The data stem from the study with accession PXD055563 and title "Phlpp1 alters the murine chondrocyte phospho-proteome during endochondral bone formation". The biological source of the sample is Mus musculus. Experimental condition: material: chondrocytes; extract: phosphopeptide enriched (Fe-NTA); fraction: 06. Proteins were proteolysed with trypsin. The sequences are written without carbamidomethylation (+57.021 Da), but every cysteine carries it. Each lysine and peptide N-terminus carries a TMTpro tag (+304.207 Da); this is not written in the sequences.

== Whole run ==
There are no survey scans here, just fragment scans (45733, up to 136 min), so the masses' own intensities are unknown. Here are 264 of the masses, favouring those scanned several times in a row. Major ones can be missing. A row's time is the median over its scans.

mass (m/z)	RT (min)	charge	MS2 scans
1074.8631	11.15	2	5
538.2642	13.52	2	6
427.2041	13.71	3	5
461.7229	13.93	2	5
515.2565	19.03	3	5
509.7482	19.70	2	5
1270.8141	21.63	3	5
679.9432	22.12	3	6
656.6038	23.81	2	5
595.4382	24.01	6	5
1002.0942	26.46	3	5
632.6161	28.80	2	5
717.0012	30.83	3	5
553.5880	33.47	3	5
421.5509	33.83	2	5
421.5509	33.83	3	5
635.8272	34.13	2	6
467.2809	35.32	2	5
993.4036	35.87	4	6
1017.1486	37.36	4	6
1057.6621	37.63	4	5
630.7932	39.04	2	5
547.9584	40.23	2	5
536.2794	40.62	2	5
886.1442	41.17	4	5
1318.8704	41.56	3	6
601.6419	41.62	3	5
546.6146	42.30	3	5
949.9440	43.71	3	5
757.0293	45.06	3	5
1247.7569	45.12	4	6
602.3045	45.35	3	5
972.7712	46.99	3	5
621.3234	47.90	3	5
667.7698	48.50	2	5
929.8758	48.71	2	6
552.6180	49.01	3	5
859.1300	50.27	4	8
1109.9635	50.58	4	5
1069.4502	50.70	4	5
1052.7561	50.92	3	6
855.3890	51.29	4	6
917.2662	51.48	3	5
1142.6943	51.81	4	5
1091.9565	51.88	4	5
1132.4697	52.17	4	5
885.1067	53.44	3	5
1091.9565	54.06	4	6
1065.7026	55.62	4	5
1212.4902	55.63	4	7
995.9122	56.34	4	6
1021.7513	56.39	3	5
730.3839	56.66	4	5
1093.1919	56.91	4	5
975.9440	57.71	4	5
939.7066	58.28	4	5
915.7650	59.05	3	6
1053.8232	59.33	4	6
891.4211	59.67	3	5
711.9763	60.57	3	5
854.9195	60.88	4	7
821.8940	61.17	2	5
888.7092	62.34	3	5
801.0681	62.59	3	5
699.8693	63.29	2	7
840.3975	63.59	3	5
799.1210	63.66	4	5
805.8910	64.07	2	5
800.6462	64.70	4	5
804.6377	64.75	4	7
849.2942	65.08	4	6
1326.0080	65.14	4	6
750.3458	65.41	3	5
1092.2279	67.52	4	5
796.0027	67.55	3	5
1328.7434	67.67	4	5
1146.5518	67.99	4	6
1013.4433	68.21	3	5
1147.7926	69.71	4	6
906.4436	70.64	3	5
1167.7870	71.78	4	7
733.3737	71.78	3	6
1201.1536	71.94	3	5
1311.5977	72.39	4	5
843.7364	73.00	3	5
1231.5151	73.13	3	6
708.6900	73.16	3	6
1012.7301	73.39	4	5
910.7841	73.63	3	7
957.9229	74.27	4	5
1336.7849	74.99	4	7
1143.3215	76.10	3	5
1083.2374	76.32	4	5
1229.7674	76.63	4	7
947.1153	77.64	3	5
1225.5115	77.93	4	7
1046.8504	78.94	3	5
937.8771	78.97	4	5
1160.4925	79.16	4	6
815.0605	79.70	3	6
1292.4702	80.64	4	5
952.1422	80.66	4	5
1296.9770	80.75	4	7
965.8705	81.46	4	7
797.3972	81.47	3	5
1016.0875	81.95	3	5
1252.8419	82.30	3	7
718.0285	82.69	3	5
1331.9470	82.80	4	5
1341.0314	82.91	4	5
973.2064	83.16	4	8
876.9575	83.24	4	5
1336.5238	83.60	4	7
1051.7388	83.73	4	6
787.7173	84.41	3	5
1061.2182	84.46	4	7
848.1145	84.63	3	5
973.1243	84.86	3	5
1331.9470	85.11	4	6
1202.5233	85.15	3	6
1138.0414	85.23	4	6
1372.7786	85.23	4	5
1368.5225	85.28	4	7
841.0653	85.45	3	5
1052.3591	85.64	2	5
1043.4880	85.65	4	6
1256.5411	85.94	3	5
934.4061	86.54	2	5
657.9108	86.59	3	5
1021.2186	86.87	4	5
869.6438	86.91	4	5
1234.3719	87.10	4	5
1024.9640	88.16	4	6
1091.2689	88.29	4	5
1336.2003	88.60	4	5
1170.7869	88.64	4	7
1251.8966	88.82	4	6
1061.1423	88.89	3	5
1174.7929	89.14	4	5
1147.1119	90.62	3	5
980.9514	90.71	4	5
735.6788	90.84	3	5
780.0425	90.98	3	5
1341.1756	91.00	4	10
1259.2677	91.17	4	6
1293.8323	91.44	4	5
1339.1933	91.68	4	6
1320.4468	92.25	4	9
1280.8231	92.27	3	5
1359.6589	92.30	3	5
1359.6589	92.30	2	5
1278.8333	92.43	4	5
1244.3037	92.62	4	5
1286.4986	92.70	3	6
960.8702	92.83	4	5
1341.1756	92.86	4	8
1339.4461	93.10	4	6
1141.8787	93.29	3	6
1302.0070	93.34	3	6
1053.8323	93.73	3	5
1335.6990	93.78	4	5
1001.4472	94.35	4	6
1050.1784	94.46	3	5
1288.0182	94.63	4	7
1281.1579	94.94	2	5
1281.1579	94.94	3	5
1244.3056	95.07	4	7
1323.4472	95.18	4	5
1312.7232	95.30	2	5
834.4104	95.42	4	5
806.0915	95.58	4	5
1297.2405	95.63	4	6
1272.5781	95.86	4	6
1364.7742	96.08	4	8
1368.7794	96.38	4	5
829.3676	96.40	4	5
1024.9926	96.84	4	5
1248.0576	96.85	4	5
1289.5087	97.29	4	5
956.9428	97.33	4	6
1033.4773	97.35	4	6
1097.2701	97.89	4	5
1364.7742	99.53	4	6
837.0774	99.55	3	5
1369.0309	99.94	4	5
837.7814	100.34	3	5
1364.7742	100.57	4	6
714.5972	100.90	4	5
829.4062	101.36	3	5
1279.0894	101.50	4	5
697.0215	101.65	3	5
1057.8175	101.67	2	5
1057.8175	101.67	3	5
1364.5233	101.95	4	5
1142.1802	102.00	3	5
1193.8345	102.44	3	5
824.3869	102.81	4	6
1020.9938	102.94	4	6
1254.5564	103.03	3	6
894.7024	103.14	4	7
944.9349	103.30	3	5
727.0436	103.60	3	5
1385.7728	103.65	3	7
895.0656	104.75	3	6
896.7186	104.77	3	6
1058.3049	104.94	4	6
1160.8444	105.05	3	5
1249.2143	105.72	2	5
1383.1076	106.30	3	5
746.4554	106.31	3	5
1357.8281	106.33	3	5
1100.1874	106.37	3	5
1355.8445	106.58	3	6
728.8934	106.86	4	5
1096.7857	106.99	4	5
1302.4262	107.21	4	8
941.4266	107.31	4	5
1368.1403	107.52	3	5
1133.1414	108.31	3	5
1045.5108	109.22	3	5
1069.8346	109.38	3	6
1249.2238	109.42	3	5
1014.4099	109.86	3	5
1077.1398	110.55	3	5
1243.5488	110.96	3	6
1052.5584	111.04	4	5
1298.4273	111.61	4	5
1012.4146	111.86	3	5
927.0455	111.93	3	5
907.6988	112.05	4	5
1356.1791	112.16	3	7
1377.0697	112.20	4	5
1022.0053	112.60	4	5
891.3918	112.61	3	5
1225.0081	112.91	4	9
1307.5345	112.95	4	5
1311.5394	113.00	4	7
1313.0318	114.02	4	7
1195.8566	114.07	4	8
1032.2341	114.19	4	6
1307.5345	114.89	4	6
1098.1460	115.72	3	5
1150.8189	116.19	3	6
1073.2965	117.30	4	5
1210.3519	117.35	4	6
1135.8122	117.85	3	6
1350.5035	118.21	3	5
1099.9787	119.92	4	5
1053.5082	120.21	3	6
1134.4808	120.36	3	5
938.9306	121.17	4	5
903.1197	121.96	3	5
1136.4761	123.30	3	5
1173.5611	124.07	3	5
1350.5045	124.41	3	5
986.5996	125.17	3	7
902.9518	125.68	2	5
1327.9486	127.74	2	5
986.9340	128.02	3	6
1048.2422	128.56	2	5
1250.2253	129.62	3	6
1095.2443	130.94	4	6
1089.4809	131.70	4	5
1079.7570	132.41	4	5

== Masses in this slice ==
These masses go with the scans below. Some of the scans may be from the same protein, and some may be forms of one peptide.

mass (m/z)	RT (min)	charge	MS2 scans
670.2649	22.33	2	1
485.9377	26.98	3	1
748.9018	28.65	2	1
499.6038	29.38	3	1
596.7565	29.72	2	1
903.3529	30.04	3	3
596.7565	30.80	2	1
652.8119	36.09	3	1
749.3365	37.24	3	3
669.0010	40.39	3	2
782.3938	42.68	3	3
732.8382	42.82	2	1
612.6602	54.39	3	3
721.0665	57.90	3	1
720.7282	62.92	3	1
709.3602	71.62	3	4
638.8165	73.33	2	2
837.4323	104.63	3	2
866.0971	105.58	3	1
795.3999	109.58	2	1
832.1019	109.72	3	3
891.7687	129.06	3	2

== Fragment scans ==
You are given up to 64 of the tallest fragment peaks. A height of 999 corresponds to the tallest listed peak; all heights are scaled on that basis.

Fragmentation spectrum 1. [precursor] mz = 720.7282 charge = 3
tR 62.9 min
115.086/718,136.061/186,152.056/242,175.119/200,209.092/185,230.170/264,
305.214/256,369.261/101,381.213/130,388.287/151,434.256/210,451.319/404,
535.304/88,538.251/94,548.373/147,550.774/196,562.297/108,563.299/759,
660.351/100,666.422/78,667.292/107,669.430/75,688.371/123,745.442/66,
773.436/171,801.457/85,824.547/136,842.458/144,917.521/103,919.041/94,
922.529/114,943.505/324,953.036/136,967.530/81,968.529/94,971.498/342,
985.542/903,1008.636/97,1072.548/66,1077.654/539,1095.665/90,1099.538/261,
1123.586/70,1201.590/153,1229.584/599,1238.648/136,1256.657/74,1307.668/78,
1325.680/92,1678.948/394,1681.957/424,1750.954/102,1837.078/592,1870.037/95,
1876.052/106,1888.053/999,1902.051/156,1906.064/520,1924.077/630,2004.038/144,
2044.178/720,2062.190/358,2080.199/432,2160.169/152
Matched peaks:
ion	m/z
y1	175.119
tag ion	305.214
b1++	369.261
y6	688.371
y7	801.457
b2	824.547
y9-H2O	967.530
y9-H2O isotope	968.529
y9	985.542
b4	1008.636
b5-H3PO4	1077.654
y12-H3PO4	1238.648
y13-H3PO4	1325.680
prec	2160.169
Suggested sequence: KSPSS(+79.97)PSLGSLQQR (confidence 0.95)
Source protein: CAP-Gly domain-containing linker protein 3 (Clip3, B9EHT4)

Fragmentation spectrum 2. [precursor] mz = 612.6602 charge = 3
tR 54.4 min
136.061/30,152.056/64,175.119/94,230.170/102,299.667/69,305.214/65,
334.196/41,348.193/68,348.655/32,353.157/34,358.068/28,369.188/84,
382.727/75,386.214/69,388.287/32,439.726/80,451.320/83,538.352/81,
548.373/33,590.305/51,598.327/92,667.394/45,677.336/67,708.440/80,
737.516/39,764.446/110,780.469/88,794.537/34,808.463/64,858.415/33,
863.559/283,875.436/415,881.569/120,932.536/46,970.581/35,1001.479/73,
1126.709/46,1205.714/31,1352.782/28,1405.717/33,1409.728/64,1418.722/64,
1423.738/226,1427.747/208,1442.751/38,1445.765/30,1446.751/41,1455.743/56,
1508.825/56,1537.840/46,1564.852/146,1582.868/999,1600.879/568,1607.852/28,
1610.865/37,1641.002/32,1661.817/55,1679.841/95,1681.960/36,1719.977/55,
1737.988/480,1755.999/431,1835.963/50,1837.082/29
Matched peaks:
ion	m/z
y1	175.119
tag ion	305.214
y3-NH3	369.188
y3	386.214
y5	590.305
y6	677.336
b1	737.516
b2	794.537
y8-NH3	858.415
b3-H3PO4	863.559
y8	875.436
y10-H3PO4	1001.479
b7-H3PO4	1205.714
b8-H3PO4	1352.782
prec	1835.963
Suggested sequence: KGS(+79.97)PTSGFPNR (confidence 0.98)
Source protein: Protein FAM83H (Fam83h, Q148V8)

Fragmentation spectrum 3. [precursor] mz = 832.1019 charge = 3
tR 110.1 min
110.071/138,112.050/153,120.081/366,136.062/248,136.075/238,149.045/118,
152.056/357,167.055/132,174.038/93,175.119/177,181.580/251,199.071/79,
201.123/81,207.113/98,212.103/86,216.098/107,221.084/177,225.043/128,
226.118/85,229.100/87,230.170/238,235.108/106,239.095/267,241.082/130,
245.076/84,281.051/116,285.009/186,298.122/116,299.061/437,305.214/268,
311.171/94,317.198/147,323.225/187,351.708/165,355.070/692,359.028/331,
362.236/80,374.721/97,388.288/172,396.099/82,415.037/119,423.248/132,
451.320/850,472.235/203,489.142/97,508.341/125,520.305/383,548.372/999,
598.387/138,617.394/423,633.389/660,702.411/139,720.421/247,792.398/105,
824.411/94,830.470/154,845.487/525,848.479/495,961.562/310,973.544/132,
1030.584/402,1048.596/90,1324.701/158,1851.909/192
Matched peaks:
ion	m/z
immonium F	120.081
LS internal	201.123
SF-CO internal	207.113
SQ internal	216.098
GAP internal	226.118
PM internal	229.100
SF internal	235.108
tag ion	305.214
b1	362.236
y4-H3PO4++	374.721
PMS(+79.97) internal	396.099
y5-H3PO4++	423.248
y1	451.320
y5++	472.235
b3	520.305
y2	548.372
y3-H3PO4	617.394
b4	633.389
b5-H2O	702.411
b5	720.421
b6-H2O	830.470
y5-H3PO4	845.487
b6	848.479
b7	961.562
y7-H3PO4	973.544
b8-H2O	1030.584
b8	1048.596
b10	1324.701
Suggested sequence: GSALSQLSFEVGAPMS(+79.97)PK (confidence 0.99)
Source protein: Zinc finger protein 462 (Znf462, B1AWL2)

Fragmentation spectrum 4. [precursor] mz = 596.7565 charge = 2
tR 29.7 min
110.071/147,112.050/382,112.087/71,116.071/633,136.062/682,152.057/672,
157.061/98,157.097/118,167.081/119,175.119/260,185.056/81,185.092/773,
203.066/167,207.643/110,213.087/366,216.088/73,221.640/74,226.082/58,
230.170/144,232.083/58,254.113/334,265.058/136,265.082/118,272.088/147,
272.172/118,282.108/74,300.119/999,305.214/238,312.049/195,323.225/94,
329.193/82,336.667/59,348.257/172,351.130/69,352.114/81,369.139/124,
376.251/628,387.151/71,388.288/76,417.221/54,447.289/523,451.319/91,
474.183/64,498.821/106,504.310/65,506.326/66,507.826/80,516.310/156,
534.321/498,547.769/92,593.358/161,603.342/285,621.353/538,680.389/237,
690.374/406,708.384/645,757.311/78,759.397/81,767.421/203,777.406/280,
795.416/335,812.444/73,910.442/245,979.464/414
Matched peaks:
ion	m/z
y1	116.071
SD-H2O internal	185.056
y2-H3PO4	185.092
SD internal	203.066
y2-H2O	265.058
y3-H3PO4	300.119
tag ion	305.214
a1	348.257
b1	376.251
y4-H3PO4	387.151
b2	447.289
y5-H3PO4	474.183
a3	506.326
b3-H2O	516.310
b3	534.321
prec-H3PO4++	547.769
a4	593.358
b4-H2O	603.342
b4	621.353
a5	680.389
b5-H2O	690.374
b5	708.384
a6	767.421
b6-H2O	777.406
b6	795.416
b7	910.442
b8-H3PO4	979.464
Suggested sequence: AASSSSDS(+79.97)P (confidence 0.99)
Source protein: Protein FAM133B (Fam133b, Q9CVI2)

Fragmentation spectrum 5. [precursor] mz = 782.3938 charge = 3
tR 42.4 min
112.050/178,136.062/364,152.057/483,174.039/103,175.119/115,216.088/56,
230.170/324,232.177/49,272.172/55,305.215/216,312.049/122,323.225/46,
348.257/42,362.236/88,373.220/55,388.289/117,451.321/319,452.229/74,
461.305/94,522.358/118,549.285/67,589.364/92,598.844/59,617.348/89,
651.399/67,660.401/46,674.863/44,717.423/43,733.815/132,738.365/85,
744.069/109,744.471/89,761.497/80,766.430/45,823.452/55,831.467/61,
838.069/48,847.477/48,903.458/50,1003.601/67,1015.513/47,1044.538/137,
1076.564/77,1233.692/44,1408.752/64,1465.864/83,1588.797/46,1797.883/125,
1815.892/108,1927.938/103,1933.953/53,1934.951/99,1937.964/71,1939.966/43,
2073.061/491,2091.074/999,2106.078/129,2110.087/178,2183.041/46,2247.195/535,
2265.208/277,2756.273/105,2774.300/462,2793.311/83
Matched peaks:
ion	m/z
tag ion	305.215
y1	451.321
b5++	598.844
y4	766.430
Suggested sequence: KEQSDESS(+79.97)EGEK (confidence 0.50); else KEQSDES(+79.97)SEGEK (confidence 0.40)
The peaks do not settle the modification site.
Source protein: Transcriptional regulator ATRX (Atrx, Q61687)

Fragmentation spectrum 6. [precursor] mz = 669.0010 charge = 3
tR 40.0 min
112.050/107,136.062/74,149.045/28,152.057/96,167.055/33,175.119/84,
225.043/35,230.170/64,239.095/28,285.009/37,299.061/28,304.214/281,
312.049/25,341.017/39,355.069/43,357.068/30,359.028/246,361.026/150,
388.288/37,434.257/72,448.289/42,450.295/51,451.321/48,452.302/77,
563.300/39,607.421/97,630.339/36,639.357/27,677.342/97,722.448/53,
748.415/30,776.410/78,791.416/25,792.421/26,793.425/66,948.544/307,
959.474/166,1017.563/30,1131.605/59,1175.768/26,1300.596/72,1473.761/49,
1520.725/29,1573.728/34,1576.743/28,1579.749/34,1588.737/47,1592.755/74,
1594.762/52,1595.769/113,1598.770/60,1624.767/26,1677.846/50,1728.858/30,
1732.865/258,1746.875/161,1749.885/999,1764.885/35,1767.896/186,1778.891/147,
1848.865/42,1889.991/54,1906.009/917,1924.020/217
Matched peaks:
ion	m/z
y1	175.119
y2++	304.214
b1	434.257
b2	563.300
y2	607.421
b3	677.342
y3	722.448
a4	748.415
b4	776.410
y5	948.544
b6-H3PO4	959.474
y6-H3PO4	1017.563
y7-H3PO4	1131.605
b9-H3PO4	1300.596
y10-H3PO4	1473.761
Suggested sequence: EENVNS(+79.97)PEDKR (confidence 0.99)
Source protein: Transcriptional regulator ATRX (Atrx, Q61687)

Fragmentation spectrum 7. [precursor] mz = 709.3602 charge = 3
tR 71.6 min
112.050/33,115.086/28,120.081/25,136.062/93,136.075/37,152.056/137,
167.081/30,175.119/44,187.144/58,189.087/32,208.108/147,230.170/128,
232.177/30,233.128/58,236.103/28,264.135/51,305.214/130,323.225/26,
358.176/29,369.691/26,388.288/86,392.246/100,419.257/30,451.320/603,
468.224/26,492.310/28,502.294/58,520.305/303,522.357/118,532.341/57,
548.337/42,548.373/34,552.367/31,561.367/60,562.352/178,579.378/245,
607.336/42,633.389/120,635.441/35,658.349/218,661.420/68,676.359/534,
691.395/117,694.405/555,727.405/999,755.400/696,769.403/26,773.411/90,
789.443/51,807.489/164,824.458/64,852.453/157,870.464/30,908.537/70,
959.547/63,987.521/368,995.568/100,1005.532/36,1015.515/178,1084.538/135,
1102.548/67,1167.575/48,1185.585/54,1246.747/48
Matched peaks:
ion	m/z
immonium Y	136.075
tag ion	305.214
PPY internal	358.176
b1	392.246
y1	451.320
a2	492.310
b2-H2O	502.294
b2	520.305
y2-H2O	561.367
y2-NH3	562.352
y2	579.378
b3	607.336
b4-H3PO4	676.359
y3	694.405
b5-H3PO4	773.411
y4	807.489
b6-H3PO4	870.464
y5	908.537
y6	995.568
Suggested sequence: SQSS(+79.97)PPYSTIDQK (confidence 0.98)
Source protein: Nik-related protein kinase (Nrk, Q9R0G8)

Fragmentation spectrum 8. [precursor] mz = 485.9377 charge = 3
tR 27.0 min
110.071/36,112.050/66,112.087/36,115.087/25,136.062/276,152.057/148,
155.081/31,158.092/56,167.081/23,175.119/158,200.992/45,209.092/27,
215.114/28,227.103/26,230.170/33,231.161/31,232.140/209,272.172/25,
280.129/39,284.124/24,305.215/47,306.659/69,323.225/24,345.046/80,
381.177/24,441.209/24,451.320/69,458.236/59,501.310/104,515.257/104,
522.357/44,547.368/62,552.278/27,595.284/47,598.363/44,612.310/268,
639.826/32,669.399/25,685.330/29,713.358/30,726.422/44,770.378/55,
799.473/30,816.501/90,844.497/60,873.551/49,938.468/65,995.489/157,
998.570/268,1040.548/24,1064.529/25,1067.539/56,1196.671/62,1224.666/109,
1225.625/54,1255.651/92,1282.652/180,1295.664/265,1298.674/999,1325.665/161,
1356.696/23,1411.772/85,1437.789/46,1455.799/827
Matched peaks:
ion	m/z
immonium R-NH3	112.087
y1-NH3	158.092
y1	175.119
y2-NH3	215.114
b1++	231.161
y2	232.140
GPE internal	284.124
tag ion	305.215
y6++	306.659
PGPE internal	381.177
y4-NH3	441.209
y4	458.236
b2-NH3	501.310
y5	515.257
y6-NH3	595.284
b3-NH3	598.363
y6	612.310
b4-NH3	669.399
y7	713.358
b5-NH3	726.422
y8	770.378
a6	816.501
b6	844.497
y10	938.468
y11	995.489
b8	998.570
a10	1196.671
b10	1224.666
prec	1455.799
Suggested sequence: RGPAGTPGPEGR (confidence 0.99)
Source protein: Collagen alpha-2(XI) chain (Col11a2, Q64739)

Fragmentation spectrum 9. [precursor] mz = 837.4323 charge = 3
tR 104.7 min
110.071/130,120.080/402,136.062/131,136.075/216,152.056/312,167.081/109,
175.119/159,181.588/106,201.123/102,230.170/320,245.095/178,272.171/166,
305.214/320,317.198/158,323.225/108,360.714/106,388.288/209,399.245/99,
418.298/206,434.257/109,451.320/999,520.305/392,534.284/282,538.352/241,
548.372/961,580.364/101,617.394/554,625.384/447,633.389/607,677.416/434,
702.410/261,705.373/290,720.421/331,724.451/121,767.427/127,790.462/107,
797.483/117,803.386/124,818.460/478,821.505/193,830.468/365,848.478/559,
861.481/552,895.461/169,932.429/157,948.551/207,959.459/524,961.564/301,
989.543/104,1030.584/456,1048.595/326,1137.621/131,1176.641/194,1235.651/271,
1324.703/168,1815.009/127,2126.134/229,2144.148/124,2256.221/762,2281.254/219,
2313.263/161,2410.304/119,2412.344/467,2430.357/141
Relative to scan 3, this peptide measures about 15.99 Da heavier. The peaks in common include that scan's b4, b5, b6, b7, b8, b10, y1 and y2.
Matched peaks:
ion	m/z
immonium F	120.080
LS internal	201.123
PM(+15.99) internal	245.095
tag ion	305.214
y1	451.320
b3	520.305
y2	548.372
y3-H3PO4	617.394
b4	633.389
b5-H2O	702.410
b5	720.421
b6-H2O	830.468
b6	848.478
y5-H3PO4	861.481
y5-CH4SO	895.461
y5	959.459
b7	961.564
y7-H3PO4	989.543
b8-H2O	1030.584
b8	1048.595
b10	1324.703
Suggested sequence: GSALSQLSFEVGAPM(+15.99)S(+79.97)PK (confidence 0.99)
Source protein: Zinc finger protein 462 (Znf462, B1AWL2)

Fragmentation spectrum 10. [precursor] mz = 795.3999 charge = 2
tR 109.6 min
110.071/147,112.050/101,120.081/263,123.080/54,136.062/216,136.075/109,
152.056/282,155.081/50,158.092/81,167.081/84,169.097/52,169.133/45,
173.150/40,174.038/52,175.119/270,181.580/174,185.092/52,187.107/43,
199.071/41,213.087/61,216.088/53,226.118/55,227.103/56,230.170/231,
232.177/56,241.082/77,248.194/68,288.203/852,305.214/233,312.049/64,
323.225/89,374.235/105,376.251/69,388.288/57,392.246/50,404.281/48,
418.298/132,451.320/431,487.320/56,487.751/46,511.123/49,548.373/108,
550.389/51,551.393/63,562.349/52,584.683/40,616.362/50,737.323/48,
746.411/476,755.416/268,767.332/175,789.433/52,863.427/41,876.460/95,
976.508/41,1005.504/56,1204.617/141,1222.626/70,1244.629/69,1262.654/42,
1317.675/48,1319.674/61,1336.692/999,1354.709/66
Matched peaks:
ion	m/z
y1-NH3	158.092
y1	175.119
y2	288.203
tag ion	305.214
b2-H3PO4	487.320
b3-H3PO4	616.362
prec-H3PO4++	746.411
y6	789.433
b5-H3PO4	863.427
y7	876.460
b6-H3PO4	976.508
y8	1005.504
b8-H3PO4	1204.617
Suggested sequence: S(+79.97)LESCLLDLR (confidence 0.99)
Source protein: Protein FAM83H (Fam83h, Q148V8)

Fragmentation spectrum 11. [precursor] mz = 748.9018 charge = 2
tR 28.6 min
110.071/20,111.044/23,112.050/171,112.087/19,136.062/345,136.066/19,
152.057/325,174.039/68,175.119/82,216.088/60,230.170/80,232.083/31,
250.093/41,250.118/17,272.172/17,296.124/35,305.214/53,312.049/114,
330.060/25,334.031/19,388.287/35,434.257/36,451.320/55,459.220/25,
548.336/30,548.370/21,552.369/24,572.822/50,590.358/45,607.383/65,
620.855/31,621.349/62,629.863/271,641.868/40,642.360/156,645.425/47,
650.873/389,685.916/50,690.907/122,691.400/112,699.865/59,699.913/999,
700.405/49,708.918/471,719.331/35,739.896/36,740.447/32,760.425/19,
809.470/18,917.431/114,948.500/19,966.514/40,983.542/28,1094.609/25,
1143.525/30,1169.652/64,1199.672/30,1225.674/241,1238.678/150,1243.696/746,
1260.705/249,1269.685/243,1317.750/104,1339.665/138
Matched peaks:
ion	m/z
immonium R-NH3	112.087
tag ion	305.214
b1	434.257
y1	451.320
y2	552.369
b2	590.358
prec-H3PO4++	699.913
prec-H2O++	739.896
y4	740.447
b4-H3PO4	760.425
y5-H3PO4	809.470
b6-H3PO4	948.500
Suggested sequence: ERS(+79.97)TSTK (confidence 0.95)
Source protein: Splicing regulatory glutamine/lysine-rich protein 1 (Srek1, Q8BZX4)

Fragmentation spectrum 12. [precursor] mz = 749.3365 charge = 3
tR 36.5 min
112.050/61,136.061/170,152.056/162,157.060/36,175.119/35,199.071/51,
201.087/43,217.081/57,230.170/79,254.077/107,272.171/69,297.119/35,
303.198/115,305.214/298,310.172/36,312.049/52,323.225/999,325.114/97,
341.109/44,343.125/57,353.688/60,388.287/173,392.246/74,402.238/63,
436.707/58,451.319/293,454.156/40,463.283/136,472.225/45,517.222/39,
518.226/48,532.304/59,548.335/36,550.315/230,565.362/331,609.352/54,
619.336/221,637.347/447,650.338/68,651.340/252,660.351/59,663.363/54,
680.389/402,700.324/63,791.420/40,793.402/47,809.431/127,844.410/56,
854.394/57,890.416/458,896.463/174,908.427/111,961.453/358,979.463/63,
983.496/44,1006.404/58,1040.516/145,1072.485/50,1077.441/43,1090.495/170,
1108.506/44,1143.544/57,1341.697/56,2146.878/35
Matched peaks:
ion	m/z
tag ion	305.214
b1	392.246
y1	451.319
b2	463.283
b3-H2O	532.304
y2-NH3	548.335
b3	550.315
y2	565.362
a4	609.352
b4-H2O	619.336
b4	637.347
y3-NH3	663.363
y3	680.389
y4-H2O	791.420
b6-H3PO4	793.402
y4	809.431
y5	896.463
b7-H3PO4	908.427
b8-H3PO4	979.463
y6	983.496
b7	1006.404
y7	1040.516
b8	1077.441
b9-H3PO4	1108.506
Suggested sequence: SASSS(+79.97)SDAEGSSEDNK (confidence 0.70); else SASS(+79.97)SSDAEGSSEDNK (confidence 0.15); else SASSSS(+79.97)DAEGSSEDNK (confidence 0.10)
The peaks do not settle the modification site.
Source protein: Transcriptional regulator ATRX (Atrx, Q61687)

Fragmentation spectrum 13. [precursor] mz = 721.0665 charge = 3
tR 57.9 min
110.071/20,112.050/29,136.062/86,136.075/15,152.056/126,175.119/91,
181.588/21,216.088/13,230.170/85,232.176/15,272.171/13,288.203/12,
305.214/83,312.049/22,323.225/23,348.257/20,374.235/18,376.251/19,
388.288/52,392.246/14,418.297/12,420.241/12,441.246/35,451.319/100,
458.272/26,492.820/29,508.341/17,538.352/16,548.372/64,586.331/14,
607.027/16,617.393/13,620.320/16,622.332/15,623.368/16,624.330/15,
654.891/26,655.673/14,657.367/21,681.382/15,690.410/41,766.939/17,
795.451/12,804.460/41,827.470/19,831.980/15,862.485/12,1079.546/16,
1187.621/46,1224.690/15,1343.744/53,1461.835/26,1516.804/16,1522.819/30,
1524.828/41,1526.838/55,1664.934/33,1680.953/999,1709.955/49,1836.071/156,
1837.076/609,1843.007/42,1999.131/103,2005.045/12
Matched peaks:
ion	m/z
immonium H	110.071
y1	175.119
y2	288.203
tag ion	305.214
b1	392.246
y5	681.382
b10	1343.744
y12	1526.838
Suggested sequence: SAATLITHPFHVIT(+79.97)LR (confidence 0.25)
Source protein: Mitochondrial carrier homolog 2 (Mtch2, Q791V5), if the peptide is right

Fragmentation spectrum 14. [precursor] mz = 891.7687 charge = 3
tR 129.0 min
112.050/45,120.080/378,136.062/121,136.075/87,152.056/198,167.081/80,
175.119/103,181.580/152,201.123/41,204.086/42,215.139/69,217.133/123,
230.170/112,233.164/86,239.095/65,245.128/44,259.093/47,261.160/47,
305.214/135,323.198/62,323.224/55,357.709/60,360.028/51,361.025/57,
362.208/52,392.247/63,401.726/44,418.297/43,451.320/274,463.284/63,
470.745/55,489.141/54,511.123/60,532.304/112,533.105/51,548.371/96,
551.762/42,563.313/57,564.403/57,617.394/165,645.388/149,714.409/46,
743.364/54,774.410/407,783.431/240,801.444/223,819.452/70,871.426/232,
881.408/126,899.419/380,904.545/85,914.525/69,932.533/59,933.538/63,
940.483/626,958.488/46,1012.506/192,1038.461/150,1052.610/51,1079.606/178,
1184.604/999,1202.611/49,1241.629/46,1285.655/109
Matched peaks:
ion	m/z
immonium F	120.080
y1	175.119
LS internal	201.123
IT internal	215.139
PF-CO internal	217.133
LF-CO internal	233.164
PF internal	245.128
LF internal	261.160
tag ion	305.214
FIT internal	362.208
b1	392.247
b2	463.284
y9-H3PO4++	470.745
b3-H3PO4	532.304
y5	563.313
b4-H3PO4	645.388
b4	743.364
y7	774.410
b6-H3PO4	819.452
b6-H2O	899.419
b7-H3PO4	932.533
b7-H3PO4 isotope	933.538
y9-H3PO4	940.483
b7-H2O	1012.506
y9	1038.461
b8-H3PO4	1079.606
y11-H3PO4	1184.604
y12-H3PO4	1285.655
Suggested sequence: SAS(+79.97)LSSLFITPFPS(+79.97)PNSSLTR (confidence 0.98)
Source protein: Folliculin-interacting protein 1 (Fnip1, Q68FD7)

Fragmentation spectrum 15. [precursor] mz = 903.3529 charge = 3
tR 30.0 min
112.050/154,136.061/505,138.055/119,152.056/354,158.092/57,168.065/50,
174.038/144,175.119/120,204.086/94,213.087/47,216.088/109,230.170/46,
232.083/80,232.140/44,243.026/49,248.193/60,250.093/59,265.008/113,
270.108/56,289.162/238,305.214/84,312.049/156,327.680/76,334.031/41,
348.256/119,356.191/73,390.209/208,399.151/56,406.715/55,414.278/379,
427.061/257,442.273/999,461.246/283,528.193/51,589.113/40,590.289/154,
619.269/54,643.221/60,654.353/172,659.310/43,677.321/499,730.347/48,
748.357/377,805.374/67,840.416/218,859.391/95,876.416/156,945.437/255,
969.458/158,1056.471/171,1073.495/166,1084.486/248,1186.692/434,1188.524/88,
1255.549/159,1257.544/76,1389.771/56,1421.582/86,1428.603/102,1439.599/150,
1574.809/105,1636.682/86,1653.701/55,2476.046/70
Matched peaks:
ion	m/z
y1-NH3	158.092
y1	175.119
PD internal	213.087
y2	232.140
PDG internal	270.108
y3	289.162
tag ion	305.214
b3++	327.680
b4++	356.191
y4	390.209
PDGE internal	399.151
a1	414.278
b1	442.273
y5	461.246
PDGEE internal	528.193
y6	590.289
b9-H2O++	619.269
PDGEED internal	643.221
b3	654.353
y7-H2O	659.310
y7	677.321
y8-H2O	730.347
y8	748.357
b5	840.416
y9-NH3	859.391
y9	876.416
y10-H3PO4	945.437
b6	969.458
y11-H3PO4	1073.495
b7	1084.486
y12-H3PO4	1188.524
b9	1255.549
b11-H3PO4	1439.599
Suggested sequence: HPDGEEDGNS(+79.97)DQS(+79.97)QASEATGGR (confidence 0.99)
Source protein: Melanoma-associated antigen D1 (Maged2, Q9ER67)

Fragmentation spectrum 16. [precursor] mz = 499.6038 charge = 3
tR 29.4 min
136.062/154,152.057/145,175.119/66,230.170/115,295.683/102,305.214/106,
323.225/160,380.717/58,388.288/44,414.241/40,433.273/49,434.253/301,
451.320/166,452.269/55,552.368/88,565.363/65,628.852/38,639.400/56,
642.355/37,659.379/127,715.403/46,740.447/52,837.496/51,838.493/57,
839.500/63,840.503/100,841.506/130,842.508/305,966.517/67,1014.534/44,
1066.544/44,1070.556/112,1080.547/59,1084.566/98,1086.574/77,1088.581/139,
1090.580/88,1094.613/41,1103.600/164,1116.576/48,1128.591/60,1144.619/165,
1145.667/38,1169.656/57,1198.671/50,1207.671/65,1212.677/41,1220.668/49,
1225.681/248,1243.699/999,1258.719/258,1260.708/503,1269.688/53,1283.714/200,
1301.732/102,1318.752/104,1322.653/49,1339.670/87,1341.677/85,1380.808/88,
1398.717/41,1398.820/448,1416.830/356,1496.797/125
The same neutral mass as scan 11, in a different charge state. The peaks in common include that scan's b1, y1, y2 and y4.
Matched peaks:
ion	m/z
b2++	295.683
tag ion	305.214
b4-H3PO4++	380.717
b1	434.253
y1	451.320
y2	552.368
y3	639.400
b3-H3PO4	659.379
y4	740.447
prec	1496.797
Suggested sequence: ERS(+79.97)TSTK (confidence 0.85)
Source protein: Splicing regulatory glutamine/lysine-rich protein 1 (Srek1, Q8BZX4)

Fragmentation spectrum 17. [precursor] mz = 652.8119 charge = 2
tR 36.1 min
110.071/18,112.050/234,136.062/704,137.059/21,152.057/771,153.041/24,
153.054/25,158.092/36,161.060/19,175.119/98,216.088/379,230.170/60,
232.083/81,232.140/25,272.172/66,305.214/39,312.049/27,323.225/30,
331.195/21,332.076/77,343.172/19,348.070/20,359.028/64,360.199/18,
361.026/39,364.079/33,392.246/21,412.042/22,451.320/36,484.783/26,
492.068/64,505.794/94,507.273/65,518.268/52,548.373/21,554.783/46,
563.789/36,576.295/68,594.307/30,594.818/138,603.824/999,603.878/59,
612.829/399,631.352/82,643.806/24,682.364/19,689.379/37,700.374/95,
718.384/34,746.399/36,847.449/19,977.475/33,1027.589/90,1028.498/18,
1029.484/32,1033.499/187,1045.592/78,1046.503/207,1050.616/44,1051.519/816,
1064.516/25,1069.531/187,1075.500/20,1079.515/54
Matched peaks:
ion	m/z
y1-NH3	158.092
y1	175.119
y2	232.140
tag ion	305.214
y3-NH3	343.172
y3	360.199
b1	392.246
b2	507.273
y5	518.268
b3-H3PO4	576.295
prec-H3PO4++	603.824
y6	631.352
prec-H2O++	643.806
b4-H3PO4	689.379
y7-H3PO4	700.374
b5-H3PO4	746.399
b6-H3PO4	847.449
Suggested sequence: SDS(+79.97)LGTQGR (confidence 0.99)
Source protein: Protein FAM83H (Fam83h, Q148V8)

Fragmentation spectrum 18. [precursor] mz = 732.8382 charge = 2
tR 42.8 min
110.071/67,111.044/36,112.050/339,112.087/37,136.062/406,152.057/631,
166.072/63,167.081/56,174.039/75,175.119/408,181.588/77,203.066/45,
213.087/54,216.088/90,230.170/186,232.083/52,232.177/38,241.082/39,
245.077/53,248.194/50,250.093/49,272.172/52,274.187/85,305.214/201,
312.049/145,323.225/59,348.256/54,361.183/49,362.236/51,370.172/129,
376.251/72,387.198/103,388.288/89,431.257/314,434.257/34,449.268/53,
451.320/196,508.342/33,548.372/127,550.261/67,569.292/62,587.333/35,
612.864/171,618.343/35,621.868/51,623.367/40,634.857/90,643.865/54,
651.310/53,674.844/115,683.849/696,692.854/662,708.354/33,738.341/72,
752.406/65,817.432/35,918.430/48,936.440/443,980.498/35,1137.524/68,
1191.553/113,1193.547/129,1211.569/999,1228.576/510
Matched peaks:
ion	m/z
immonium R-NH3	112.087
y1	175.119
tag ion	305.214
b1	362.236
y3-NH3	370.172
y3	387.198
b2-H3PO4	431.257
y4	550.261
y5	651.310
prec-H3PO4++	683.849
y6	738.341
b6-H3PO4	817.432
y8-H2O	918.430
y8	936.440
b7-H3PO4	980.498
Suggested sequence: GS(+79.97)PTSTYPDR (confidence 0.98)
Source protein: Protein FAM83H (Fam83h, Q148V8)

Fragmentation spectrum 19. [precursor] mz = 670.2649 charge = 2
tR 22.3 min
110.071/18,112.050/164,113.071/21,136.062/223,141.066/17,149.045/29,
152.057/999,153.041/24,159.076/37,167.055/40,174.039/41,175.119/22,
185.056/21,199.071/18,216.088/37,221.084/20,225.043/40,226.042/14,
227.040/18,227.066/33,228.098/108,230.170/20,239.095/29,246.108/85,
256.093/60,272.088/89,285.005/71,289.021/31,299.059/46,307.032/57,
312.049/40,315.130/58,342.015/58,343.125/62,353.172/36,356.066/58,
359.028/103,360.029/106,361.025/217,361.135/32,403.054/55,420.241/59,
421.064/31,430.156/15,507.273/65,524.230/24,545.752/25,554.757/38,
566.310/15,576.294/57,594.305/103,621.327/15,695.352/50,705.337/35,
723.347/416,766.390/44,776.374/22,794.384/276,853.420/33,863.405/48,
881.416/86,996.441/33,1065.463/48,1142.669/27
Matched peaks:
ion	m/z
y2-H2O	159.076
y3-H3PO4	246.108
y4-H3PO4	361.135
b1	420.241
b2	507.273
a3	566.310
b3-H2O	576.294
b3	594.305
a4	695.352
b4-H2O	705.337
b4	723.347
a5	766.390
b5-H2O	776.374
b5	794.384
a6	853.420
b6-H2O	863.405
b6	881.416
b7	996.441
b8-H3PO4	1065.463
Suggested sequence: DSSEASDS(+79.97)AS (confidence 0.85); else DSSEASDSAS(+79.97) (confidence 0.15)
The peaks do not settle the modification site.
Source protein: N-alpha-acetyltransferase 10 (Naa10, Q9QY36)

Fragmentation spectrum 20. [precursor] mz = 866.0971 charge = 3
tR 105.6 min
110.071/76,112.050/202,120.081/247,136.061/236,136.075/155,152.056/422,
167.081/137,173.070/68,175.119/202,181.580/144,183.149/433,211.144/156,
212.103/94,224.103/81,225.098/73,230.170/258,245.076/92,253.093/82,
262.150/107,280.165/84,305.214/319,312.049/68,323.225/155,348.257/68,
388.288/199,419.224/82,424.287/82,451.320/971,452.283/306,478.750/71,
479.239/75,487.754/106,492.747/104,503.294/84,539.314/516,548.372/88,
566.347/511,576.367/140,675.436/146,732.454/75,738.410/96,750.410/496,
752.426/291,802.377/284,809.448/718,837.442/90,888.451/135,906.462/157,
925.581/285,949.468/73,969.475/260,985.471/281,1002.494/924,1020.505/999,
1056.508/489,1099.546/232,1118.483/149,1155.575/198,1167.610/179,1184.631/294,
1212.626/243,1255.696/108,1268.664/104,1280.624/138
Matched peaks:
ion	m/z
immonium F	120.081
PI-CO internal	183.149
PI internal	211.144
PN internal	212.103
tag ion	305.214
a1	424.287
y1	451.320
b1	452.283
b2	539.314
y2	566.347
b4	750.410
y3	752.426
y4	809.448
b5	837.442
b6-H3PO4	906.462
y5	969.475
b7-H3PO4	1020.505
y6	1056.508
b7	1118.483
y7	1155.575
y8	1268.664
Suggested sequence: FSPNSS(+79.97)NPIIVSCGWDK (confidence 0.99)
Source protein: Small ribosomal subunit protein RACK1 (Rack1, P68040)

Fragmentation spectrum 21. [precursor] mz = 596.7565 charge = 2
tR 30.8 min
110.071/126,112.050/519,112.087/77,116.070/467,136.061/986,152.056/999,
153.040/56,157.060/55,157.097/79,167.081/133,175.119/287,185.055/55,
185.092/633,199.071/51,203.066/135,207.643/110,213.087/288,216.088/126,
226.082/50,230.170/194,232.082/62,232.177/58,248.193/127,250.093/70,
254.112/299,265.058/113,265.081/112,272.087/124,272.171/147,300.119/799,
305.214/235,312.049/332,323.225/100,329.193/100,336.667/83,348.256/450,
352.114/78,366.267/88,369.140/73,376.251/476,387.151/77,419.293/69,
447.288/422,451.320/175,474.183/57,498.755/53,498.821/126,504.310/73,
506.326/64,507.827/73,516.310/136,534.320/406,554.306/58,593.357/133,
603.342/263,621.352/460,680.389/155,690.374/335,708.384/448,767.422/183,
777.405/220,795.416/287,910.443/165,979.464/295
Same precursor as scan 4. The peaks in common include scan 4's b1, b2, b3, b4, b5, b6, b7 and y1.
Matched peaks:
ion	m/z
y1	116.070
SD-H2O internal	185.055
y2-H3PO4	185.092
SD internal	203.066
y2-H2O	265.058
y3-H3PO4	300.119
tag ion	305.214
a1	348.256
b1	376.251
y4-H3PO4	387.151
a2	419.293
b2	447.288
y5-H3PO4	474.183
a3	506.326
b3-H2O	516.310
b3	534.320
a4	593.357
b4-H2O	603.342
b4	621.352
a5	680.389
b5-H2O	690.374
b5	708.384
a6	767.422
b6-H2O	777.405
b6	795.416
b7	910.443
b8-H3PO4	979.464
Suggested sequence: AASSSSDS(+79.97)P (confidence 0.99)
Source protein: Protein FAM133B (Fam133b, Q9CVI2)

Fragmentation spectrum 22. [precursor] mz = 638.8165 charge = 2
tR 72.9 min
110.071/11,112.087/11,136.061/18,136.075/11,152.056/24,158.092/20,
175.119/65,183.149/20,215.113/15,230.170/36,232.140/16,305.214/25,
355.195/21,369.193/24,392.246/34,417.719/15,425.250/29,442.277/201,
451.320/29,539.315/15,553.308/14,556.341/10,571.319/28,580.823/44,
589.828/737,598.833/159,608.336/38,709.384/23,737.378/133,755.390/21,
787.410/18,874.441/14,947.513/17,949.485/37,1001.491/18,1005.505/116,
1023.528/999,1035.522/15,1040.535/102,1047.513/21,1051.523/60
Matched peaks:
ion	m/z
immonium R-NH3	112.087
y1-NH3	158.092
y1	175.119
y2-NH3	215.113
y2	232.140
tag ion	305.214
b1	392.246
y4-NH3	425.250
y4	442.277
b2	539.315
y5-H2O	553.308
y5	571.319
prec-H3PO4++	589.828
b3-H3PO4	608.336
b4-H3PO4	737.378
y7-H3PO4	787.410
b6-H3PO4	947.513
Suggested sequence: SFS(+79.97)EPLGR (confidence 0.99)
Source protein: Myeloid leukemia factor 1 (Mlf1, Q9QWV4)

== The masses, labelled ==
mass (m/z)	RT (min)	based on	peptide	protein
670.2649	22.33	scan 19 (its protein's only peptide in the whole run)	DSSEASDS(+79.97)AS (site uncertain)	Naa10 (rests on one peptide)
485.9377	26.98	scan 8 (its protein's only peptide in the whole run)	RGPAGTPGPEGR	Col11a2 (rests on one peptide)
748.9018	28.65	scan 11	ERS(+79.97)TSTK	Srek1
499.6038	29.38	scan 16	ERS(+79.97)TSTK	Srek1
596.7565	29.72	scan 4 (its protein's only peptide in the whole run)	AASSSSDS(+79.97)P	Fam133b (rests on one peptide)
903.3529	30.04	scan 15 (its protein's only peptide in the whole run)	HPDGEEDGNS(+79.97)DQS(+79.97)QASEATGGR	Maged2 (rests on one peptide)
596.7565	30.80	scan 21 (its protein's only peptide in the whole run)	AASSSSDS(+79.97)P	Fam133b (rests on one peptide)
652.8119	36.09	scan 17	SDS(+79.97)LGTQGR	Fam83h
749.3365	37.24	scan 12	SASSS(+79.97)SDAEGSSEDNK (site uncertain)	Atrx
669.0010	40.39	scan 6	EENVNS(+79.97)PEDKR	Atrx
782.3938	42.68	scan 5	KEQSDESS(+79.97)EGEK (site uncertain)	Atrx
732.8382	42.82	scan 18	GS(+79.97)PTSTYPDR	Fam83h
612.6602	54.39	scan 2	KGS(+79.97)PTSGFPNR	Fam83h
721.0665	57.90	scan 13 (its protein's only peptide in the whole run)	SAATLITHPFHVIT(+79.97)LR (only a guess)	Mtch2, if the peptide is right (rests on one peptide)
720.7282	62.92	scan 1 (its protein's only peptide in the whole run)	KSPSS(+79.97)PSLGSLQQR	Clip3 (rests on one peptide)
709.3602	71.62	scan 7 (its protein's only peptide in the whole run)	SQSS(+79.97)PPYSTIDQK	Nrk (rests on one peptide)
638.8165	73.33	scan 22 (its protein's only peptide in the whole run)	SFS(+79.97)EPLGR	Mlf1 (rests on one peptide)
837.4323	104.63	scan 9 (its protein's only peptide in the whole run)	GSALSQLSFEVGAPM(+15.99)S(+79.97)PK	Znf462 (rests on one peptide)
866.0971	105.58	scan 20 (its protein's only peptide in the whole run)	FSPNSS(+79.97)NPIIVSCGWDK	Rack1 (rests on one peptide)
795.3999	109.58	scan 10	S(+79.97)LESCLLDLR	Fam83h
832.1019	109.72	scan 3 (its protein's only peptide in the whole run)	GSALSQLSFEVGAPMS(+79.97)PK	Znf462 (rests on one peptide)
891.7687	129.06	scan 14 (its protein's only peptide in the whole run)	SAS(+79.97)LSSLFITPFPS(+79.97)PNSSLTR	Fnip1 (rests on one peptide)

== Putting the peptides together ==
- Scans 2, 10, 17 and 18: 4 peptides of Protein FAM83H (Fam83h, Q148V8). These scans cover residues 778-787, 913-923, 936-945 and 1126-1134 of its 1209 residues.
- Scans 5, 6 and 12: 3 peptides of Transcriptional regulator ATRX (Atrx, Q61687). These scans cover residues 907-917, 950-961 and 1130-1145 of its 2476 residues.